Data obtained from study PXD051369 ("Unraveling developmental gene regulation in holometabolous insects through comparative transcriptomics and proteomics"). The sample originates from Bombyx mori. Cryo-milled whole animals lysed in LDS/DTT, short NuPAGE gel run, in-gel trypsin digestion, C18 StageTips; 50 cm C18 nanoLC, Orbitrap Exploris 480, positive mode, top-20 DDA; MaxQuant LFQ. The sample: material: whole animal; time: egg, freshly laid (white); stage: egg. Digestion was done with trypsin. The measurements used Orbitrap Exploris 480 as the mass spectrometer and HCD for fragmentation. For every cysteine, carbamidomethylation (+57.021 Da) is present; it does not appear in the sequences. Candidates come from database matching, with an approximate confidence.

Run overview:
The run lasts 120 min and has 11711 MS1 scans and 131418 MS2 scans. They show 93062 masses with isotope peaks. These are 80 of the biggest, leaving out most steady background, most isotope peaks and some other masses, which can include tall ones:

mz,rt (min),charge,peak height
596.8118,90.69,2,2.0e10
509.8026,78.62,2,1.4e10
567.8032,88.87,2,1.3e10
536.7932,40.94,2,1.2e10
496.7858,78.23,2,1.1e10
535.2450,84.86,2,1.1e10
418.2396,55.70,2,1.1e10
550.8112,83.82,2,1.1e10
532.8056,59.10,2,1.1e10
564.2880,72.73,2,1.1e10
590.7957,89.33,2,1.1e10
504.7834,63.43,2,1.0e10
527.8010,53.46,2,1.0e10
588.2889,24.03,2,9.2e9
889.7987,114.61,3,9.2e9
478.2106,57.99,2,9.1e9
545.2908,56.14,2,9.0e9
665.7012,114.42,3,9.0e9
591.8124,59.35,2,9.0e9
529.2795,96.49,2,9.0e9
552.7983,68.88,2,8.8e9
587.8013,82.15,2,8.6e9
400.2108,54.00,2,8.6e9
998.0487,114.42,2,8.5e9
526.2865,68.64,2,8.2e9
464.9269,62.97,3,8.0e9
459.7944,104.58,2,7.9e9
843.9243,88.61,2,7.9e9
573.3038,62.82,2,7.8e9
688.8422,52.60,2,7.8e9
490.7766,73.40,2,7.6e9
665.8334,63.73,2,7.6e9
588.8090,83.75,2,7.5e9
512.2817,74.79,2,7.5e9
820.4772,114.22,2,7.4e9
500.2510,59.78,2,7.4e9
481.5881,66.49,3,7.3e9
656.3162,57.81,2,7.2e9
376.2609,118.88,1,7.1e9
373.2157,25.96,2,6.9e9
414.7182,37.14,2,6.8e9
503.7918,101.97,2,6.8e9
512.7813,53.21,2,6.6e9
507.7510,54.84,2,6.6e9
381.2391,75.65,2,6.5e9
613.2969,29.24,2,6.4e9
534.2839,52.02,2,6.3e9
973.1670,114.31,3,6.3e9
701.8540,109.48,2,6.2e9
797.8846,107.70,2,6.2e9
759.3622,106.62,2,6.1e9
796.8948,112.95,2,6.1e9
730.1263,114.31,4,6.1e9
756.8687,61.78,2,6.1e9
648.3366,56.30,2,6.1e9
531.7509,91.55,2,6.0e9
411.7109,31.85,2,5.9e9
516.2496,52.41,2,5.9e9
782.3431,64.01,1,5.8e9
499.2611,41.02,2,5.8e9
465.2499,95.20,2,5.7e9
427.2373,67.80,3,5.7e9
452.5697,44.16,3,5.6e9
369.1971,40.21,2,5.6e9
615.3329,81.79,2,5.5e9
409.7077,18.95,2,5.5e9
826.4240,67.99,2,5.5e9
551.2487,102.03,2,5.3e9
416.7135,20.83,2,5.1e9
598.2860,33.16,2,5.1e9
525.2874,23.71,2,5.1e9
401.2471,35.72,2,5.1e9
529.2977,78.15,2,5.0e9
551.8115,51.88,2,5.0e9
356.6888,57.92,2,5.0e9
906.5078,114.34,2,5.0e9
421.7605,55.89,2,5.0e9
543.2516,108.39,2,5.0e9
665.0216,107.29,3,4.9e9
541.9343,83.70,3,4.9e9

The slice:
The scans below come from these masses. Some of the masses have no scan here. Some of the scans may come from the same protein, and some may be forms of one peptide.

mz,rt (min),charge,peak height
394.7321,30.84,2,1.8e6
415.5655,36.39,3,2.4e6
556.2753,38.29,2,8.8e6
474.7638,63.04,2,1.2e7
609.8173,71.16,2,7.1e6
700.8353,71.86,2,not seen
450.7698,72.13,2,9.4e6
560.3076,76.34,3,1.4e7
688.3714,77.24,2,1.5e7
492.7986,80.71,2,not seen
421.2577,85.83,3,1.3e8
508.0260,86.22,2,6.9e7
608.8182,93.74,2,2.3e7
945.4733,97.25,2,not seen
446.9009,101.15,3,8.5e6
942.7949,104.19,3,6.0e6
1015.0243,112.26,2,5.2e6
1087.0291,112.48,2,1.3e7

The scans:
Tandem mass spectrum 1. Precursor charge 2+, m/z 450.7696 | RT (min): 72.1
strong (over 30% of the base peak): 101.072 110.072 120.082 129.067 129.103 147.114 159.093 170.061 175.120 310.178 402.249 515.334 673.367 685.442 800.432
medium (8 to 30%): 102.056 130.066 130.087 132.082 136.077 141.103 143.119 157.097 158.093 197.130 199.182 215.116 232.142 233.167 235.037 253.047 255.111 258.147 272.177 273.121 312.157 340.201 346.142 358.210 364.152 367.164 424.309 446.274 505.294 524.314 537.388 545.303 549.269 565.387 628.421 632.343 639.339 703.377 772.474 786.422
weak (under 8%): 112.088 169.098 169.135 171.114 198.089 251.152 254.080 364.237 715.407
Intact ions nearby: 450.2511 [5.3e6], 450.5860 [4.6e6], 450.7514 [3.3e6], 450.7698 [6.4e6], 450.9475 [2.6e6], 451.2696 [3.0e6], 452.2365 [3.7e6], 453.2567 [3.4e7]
Interpreted peaks: 175.120 = y_1, 232.142 = y_2, 402.249 = y_4, 515.334 = y_5, 628.421 = y_6, 685.442 = y_7, 772.474 = y_8, 129.067 = b_2, 273.121 = b_4, 158.093 = y_1-NH3, 215.116 = y_2-NH3, 198.089 = b_3-H2O, 255.111 = b_4-H2O, 101.072 = a_2, 258.147 = internal SGI, 112.088 = imm R-NH3
Assignment: GASGILGLGR (firm)

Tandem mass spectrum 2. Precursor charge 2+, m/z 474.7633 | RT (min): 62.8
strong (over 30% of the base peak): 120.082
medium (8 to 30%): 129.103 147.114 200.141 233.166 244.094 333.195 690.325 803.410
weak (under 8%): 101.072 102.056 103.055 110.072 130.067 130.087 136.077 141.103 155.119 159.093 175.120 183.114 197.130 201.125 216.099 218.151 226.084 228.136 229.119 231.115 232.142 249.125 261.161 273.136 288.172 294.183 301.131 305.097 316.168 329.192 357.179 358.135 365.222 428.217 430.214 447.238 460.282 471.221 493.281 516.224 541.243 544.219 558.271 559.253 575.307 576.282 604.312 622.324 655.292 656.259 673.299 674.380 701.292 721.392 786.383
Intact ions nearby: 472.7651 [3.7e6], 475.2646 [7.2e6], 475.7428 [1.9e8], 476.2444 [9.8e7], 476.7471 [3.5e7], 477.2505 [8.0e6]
Interpreted peaks: 147.114 = y_1, 294.183 = y_2, 365.222 = y_3, 493.281 = y_4, 622.324 = y_5, 721.392 = y_6, 228.136 = b_2, 129.103 = y_1-H2O, 130.087 = y_1-NH3, 604.312 = y_5-H2O, 200.141 = a_2, 201.125 = internal VE-CO, 229.119 = internal VE, 357.179 = internal VEQ, 428.217 = internal VEQA, 101.072 = imm Q, 102.056 = imm E, 120.082 = imm F
Assignment: NIVEQAFK (good)
Probable co-eluting peptide: FLNENWK, charge 2, m/z 475.74; its peaks: 261.161 = b_2, 333.195 = y_2, 447.238 = y_3, 576.282 = y_4, 690.325 = y_5, 803.410 = y_6

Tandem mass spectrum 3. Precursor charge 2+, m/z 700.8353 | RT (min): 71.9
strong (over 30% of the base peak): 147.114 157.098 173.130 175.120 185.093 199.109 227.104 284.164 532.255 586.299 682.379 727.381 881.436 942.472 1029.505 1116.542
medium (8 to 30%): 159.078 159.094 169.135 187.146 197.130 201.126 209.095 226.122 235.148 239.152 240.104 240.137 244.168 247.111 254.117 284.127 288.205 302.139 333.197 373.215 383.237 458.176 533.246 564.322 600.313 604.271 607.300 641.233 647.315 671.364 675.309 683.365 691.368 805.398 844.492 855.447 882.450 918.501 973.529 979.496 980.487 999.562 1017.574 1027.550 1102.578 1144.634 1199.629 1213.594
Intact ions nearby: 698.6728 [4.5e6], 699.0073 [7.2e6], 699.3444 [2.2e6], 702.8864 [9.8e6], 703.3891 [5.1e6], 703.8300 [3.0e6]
Interpreted peaks: 175.120 = y_1, 288.205 = y_2, 564.322 = y_4, 727.381 = y_5, 855.447 = y_6, 942.472 = y_7, 1029.505 = y_8, 1116.542 = y_9, 1213.594 = y_10, 607.300 = y_10(2+), 284.127 = b_3, 159.078 = a_2
Assignment: GEPSSSQYFEIR via the M+1 peak (firm)

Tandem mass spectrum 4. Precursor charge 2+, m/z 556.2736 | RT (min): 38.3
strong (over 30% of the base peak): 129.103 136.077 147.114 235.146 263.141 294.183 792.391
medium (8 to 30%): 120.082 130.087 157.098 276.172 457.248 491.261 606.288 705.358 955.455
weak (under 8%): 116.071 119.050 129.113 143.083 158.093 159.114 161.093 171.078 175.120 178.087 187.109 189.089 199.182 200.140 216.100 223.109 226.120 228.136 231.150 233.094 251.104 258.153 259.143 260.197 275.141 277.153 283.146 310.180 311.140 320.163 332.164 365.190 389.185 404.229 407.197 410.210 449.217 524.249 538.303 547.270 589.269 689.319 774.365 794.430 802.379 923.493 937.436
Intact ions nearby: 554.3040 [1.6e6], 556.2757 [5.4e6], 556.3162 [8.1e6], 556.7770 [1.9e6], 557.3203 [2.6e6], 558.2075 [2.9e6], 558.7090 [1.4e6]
Interpreted peaks: 175.120 = y_1, 276.172 = y_2, 404.229 = y_3, 491.261 = y_4, 606.288 = y_5, 705.358 = y_6, 792.391 = y_7, 955.455 = y_8, 157.098 = b_2, 320.163 = b_3, 407.197 = b_4, 937.436 = b_9, 158.093 = y_1-NH3, 259.143 = y_2-NH3, 389.185 = b_4-H2O, 129.103 = a_2, 547.270 = precursor-H2O(2+), 159.114 = internal SV-CO, 187.109 = internal SV, 216.100 = internal SQ, 223.109 = internal YS-CO, 233.094 = internal YS-H2O, 235.146 = internal VY-CO, 251.104 = internal YS, 263.141 = internal VY, 129.113 = imm R, 136.077 = imm Y
Assignment: GVYSVDSQTR (firm)

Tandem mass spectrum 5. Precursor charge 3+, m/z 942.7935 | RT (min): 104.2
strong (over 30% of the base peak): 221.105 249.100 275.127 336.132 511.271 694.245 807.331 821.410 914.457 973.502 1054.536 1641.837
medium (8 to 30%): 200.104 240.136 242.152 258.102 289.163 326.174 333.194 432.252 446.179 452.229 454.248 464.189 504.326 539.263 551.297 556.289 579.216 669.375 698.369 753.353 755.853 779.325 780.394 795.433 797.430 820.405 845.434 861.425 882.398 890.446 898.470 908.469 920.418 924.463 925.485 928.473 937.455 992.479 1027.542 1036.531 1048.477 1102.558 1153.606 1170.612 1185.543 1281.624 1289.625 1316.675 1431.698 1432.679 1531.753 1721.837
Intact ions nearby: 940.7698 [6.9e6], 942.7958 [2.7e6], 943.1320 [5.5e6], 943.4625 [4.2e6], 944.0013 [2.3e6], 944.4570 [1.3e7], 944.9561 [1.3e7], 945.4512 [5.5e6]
Interpreted peaks: no ion series assigned
Assignment: unassigned

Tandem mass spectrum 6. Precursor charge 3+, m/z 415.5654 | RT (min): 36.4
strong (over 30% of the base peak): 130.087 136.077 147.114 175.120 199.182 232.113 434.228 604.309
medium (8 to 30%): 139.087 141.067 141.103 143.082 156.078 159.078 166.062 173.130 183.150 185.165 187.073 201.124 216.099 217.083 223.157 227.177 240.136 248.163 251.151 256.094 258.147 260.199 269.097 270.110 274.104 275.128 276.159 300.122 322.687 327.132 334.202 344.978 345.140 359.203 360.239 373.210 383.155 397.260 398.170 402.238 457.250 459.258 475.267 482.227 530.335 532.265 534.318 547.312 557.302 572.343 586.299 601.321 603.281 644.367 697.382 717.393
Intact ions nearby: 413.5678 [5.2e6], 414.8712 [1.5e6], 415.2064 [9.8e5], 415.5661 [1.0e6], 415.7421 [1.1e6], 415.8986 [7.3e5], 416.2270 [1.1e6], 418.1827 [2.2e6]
Interpreted peaks: 147.114 = y_1, 276.159 = y_2, 434.228 = y_4, 547.312 = y_5, 644.367 = y_6, 322.687 = y_6(2+), 373.210 = y_7(2+), 601.321 = b_5, 130.087 = y_1-NH3, 258.147 = y_2-H2O, 557.302 = y_10-H2O(2+)
Assignment: LKEETPIGTEK (firm)

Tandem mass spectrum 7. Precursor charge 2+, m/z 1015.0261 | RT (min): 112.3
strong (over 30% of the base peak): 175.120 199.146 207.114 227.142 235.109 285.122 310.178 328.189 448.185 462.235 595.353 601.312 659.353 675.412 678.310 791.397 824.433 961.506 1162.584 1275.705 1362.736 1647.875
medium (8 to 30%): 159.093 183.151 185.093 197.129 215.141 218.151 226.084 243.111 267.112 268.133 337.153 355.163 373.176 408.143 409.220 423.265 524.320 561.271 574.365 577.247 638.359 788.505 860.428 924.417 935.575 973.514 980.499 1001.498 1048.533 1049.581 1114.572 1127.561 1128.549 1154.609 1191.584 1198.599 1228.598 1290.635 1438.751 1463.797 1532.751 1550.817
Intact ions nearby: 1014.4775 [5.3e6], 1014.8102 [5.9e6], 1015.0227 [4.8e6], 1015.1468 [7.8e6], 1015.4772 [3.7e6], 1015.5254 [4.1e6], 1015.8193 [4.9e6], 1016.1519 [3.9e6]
Interpreted peaks: 218.151 = y_2, 574.365 = y_6, 675.412 = y_7, 788.505 = y_8, 935.575 = y_9, 1275.705 = y_12, 638.359 = y_12(2+), 1362.736 = y_13, 1463.797 = y_14, 1550.817 = y_15, 1647.875 = y_16, 824.433 = y_16(2+), 235.109 = b_2, 207.114 = a_2, 373.176 = internal PSTS
Assignment: YAFPSTSPENFITGLSVAK (firm)

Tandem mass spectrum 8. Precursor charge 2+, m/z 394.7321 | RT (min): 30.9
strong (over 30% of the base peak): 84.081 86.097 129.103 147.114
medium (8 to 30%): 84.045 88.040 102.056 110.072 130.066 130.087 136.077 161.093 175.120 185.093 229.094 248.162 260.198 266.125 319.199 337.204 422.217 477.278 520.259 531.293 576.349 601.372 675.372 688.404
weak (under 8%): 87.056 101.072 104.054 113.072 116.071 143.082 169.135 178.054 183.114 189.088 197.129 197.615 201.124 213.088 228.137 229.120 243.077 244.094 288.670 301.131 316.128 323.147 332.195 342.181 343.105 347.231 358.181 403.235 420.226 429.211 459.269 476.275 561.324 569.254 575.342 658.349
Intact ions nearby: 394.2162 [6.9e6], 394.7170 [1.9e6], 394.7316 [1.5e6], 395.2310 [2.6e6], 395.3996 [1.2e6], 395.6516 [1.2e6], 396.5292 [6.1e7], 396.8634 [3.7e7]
Interpreted peaks: 147.114 = y_1, 248.162 = y_2, 347.231 = y_3, 675.372 = y_6, 229.120 = b_2, 129.103 = y_1-H2O, 130.087 = y_1-NH3, 658.349 = y_6-NH3, 201.124 = a_2, 84.081 = imm K-NH3, 86.097 = imm L/I, 87.056 = imm N, 88.040 = imm D
Assignment: LDVNVTK (fair); INEITAK (speculative)

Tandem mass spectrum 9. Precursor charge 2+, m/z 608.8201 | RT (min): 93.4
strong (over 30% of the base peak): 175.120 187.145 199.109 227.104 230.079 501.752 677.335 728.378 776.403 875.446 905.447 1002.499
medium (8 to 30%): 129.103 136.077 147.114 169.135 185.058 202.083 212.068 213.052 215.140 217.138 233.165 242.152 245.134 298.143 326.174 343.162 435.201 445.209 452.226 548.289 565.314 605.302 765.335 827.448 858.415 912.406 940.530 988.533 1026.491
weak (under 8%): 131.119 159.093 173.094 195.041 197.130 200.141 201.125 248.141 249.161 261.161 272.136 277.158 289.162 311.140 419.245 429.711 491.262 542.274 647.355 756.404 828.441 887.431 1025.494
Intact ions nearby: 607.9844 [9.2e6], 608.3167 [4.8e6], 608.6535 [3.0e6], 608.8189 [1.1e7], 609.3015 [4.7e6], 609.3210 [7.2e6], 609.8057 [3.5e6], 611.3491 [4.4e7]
Interpreted peaks: 175.120 = y_1, 419.245 = y_3, 548.289 = y_4, 677.335 = y_5, 776.403 = y_6, 905.447 = y_7, 1002.499 = y_8, 501.752 = y_8(2+), 215.140 = b_2, 887.431 = y_7-H2O, 197.130 = b_2-H2O, 187.145 = a_2, 326.174 = internal PEV
Assignment: TIPEVEEMLR (firm)
Probable co-eluting peptide: DNLFYIYNR, charge 2, m/z 609.30; its peaks: 230.079 = b_2, 289.162 = y_2, 343.162 = b_3, 452.226 = y_3, 565.314 = y_4, 728.378 = y_5, 875.446 = y_6, 988.533 = y_7

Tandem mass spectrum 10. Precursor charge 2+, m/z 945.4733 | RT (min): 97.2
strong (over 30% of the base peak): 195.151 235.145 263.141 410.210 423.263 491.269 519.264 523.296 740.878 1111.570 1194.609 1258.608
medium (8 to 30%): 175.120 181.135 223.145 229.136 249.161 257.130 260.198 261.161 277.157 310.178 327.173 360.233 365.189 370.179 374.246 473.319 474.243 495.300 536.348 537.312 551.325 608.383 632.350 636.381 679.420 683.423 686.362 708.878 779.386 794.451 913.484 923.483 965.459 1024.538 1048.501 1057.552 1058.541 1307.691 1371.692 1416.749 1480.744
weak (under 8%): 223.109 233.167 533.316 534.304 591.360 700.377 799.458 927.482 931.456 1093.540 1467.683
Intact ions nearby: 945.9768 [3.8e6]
Interpreted peaks: no ion series assigned
Assignment: unknown

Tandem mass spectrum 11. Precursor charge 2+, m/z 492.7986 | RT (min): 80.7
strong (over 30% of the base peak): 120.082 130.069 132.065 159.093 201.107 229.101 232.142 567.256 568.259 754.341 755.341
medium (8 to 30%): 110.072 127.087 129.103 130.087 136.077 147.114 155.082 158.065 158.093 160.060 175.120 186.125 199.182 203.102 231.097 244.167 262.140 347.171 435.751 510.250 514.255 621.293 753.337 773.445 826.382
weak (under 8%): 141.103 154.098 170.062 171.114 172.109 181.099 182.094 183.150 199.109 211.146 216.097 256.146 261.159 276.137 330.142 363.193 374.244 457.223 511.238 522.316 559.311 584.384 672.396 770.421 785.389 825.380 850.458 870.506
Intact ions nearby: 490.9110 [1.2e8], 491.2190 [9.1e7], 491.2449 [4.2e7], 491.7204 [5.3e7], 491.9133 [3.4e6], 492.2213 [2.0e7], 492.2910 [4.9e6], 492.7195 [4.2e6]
Interpreted peaks: 147.114 = y_1, 244.167 = y_2, 559.311 = y_5, 672.396 = y_6, 773.445 = y_7, 870.506 = y_8, 435.751 = y_8(2+), 211.146 = b_2, 129.103 = y_1-H2O, 130.087 = y_1-NH3, 183.150 = a_2
Assignment: IPTLSDIPK via the M+1 peak (good)

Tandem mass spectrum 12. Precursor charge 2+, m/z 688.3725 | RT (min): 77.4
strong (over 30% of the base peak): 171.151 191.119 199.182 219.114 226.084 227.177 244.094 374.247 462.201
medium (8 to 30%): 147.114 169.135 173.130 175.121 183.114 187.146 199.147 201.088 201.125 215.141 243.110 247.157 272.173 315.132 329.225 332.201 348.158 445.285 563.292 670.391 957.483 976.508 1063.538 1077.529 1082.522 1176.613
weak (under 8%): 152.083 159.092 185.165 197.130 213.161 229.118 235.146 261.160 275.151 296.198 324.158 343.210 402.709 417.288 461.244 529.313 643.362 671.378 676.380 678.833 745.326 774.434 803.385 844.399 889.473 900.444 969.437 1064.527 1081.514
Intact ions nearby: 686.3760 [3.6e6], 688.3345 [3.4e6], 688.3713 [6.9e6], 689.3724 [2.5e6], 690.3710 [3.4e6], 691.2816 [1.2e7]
Interpreted peaks: 147.114 = y_1, 563.292 = y_5, 676.380 = y_6, 1077.529 = y_10, 1176.613 = y_11, 199.147 = b_2, 171.151 = a_2
Assignment: VVVGNTEIGVEMK via the M+1 peak (fair)

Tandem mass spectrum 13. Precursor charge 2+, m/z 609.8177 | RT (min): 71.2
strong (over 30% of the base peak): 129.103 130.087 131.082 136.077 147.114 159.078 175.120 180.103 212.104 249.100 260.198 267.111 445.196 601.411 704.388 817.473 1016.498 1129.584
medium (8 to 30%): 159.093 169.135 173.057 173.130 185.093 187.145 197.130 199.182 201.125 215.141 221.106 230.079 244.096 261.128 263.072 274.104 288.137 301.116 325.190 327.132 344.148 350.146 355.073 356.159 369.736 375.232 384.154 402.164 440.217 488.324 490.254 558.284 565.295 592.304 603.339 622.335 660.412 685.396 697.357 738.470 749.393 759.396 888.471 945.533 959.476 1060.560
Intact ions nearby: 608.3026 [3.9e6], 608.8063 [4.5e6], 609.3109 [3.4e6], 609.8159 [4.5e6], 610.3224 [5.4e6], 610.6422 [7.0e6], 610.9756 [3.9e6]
Interpreted peaks: 147.114 = y_1, 260.198 = y_2, 490.254 = y_4, 603.339 = y_5, 704.388 = y_6, 817.473 = y_7, 945.533 = y_9, 1060.560 = y_10, 159.078 = b_2, 274.104 = b_3, 402.164 = b_5, 129.103 = y_1-H2O, 130.087 = y_1-NH3, 384.154 = b_5-H2O, 131.082 = a_2, 230.079 = internal GDG, 244.096 = internal DGA, 301.116 = internal GDGA, 344.148 = internal IDD, 445.196 = internal TIDD
Assignment: TGDGAITIDDIK (firm)
Probable co-eluting peptide: IM(+15.99)DPNIIGAEHYNVAR, charge 3, m/z 610.31; its peaks: 175.120 = y_1, 261.128 = b_2, 622.335 = y_5, 759.396 = y_6, 959.476 = y_8, 1016.498 = y_9, 1129.584 = y_10

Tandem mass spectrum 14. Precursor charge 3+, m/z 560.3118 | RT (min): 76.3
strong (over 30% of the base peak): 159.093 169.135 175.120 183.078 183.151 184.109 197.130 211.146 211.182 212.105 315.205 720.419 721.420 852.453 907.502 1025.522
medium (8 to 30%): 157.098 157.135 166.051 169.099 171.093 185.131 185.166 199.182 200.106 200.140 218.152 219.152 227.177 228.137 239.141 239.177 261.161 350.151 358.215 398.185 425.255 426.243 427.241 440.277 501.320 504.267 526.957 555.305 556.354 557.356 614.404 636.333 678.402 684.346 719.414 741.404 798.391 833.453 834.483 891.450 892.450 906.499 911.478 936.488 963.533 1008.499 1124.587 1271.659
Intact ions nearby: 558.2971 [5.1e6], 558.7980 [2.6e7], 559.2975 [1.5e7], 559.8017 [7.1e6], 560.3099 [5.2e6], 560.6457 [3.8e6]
Interpreted peaks: no ion series assigned
Assignment: unidentified

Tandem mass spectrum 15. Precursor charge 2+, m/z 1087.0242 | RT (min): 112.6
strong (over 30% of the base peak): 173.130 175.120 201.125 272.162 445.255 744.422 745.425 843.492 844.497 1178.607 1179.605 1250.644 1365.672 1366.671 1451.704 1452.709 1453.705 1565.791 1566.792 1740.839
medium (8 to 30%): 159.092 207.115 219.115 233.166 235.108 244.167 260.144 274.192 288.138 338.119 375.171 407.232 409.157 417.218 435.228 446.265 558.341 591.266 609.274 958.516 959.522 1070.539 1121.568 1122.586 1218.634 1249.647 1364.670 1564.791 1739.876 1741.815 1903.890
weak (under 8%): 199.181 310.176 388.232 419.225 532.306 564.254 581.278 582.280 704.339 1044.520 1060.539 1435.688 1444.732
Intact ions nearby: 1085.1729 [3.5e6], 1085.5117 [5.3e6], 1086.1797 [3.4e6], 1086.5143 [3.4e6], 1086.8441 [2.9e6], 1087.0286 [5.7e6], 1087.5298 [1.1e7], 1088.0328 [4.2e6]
Interpreted peaks: no ion series assigned
Assignment: unassigned

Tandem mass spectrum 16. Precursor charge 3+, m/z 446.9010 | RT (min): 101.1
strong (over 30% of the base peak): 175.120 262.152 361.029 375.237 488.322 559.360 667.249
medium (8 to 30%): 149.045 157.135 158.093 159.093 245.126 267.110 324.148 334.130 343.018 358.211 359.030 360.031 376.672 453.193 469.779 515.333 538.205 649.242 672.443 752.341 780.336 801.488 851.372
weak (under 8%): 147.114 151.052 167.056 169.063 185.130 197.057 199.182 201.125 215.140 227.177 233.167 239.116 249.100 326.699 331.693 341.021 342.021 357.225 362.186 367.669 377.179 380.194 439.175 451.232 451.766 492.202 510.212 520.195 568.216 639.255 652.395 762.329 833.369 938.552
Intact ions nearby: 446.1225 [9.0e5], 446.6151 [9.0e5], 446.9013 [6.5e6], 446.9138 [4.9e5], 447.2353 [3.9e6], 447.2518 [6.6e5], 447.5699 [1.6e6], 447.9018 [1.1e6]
Interpreted peaks: 175.120 = y_1, 324.148 = b_2, 510.212 = b_4, 639.255 = b_5, 752.341 = b_6, 376.672 = b_6(2+), 158.093 = y_1-NH3, 492.202 = b_4-H2O, 367.669 = b_6-H2O(2+), 159.093 = imm W
Assignment: WHGEEIDLLAR (tentative)

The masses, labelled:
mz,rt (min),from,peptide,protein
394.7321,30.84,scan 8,LDVNVTK (uncertain),-
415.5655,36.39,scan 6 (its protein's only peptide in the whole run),LKEETPIGTEK,"Transmembrane protein 70 homolog, mitochondrial (A0A8R2M229) (rests on one peptide)"
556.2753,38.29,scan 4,GVYSVDSQTR,EF-hand domain-containing protein (A0A8R2GDP3)
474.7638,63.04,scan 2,NIVEQAFK,EF-hand domain-containing protein (A0A8R2GDP3)
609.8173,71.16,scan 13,TGDGAITIDDIK,EF-hand domain-containing protein (A0A8R2GDP3)
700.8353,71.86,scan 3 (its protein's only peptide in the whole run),GEPSSSQYFEIR via the M+1 peak,xanthine dehydrogenase (Q17250) (rests on one peptide)
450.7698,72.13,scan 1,GASGILGLGR,EF-hand domain-containing protein (A0A8R2GDP3)
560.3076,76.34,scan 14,unassigned,-
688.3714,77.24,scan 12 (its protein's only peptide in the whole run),VVVGNTEIGVEMK via the M+1 peak (uncertain),"xanthine dehydrogenase (Q17250), if the peptide is right (rests on one peptide)"
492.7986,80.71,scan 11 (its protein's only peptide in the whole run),IPTLSDIPK via the M+1 peak,xanthine dehydrogenase (Q17250) (rests on one peptide)
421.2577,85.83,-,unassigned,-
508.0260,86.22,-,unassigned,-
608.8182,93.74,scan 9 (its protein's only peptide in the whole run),TIPEVEEMLR,Uridine diphosphate glucose pyrophosphatase NUDT14 (A0A8R2M7W0) (rests on one peptide)
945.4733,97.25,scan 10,unassigned,-
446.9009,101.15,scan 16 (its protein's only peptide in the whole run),WHGEEIDLLAR (only a guess),"Reverse transcriptase-like protein (V9H052), if the peptide is right (rests on one peptide)"
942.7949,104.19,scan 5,unassigned,-
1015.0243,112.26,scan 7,YAFPSTSPENFITGLSVAK,Diphosphomevalonate decarboxylase (A5A7A2)
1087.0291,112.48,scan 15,unassigned,-

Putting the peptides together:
- Scans 1, 2, 4 and 13: 4 peptides of EF-hand domain-containing protein (732931, A0A8R2GDP3). These scans cover residues 88-97, 165-172 and 177-198 of its 259 residues.
- Scans 3 and 11: 2 peptides of xanthine dehydrogenase (692757, Q17250). These scans cover residues 558-569 and 1235-1243 of its 1335 residues. Scan 12 may belong here too.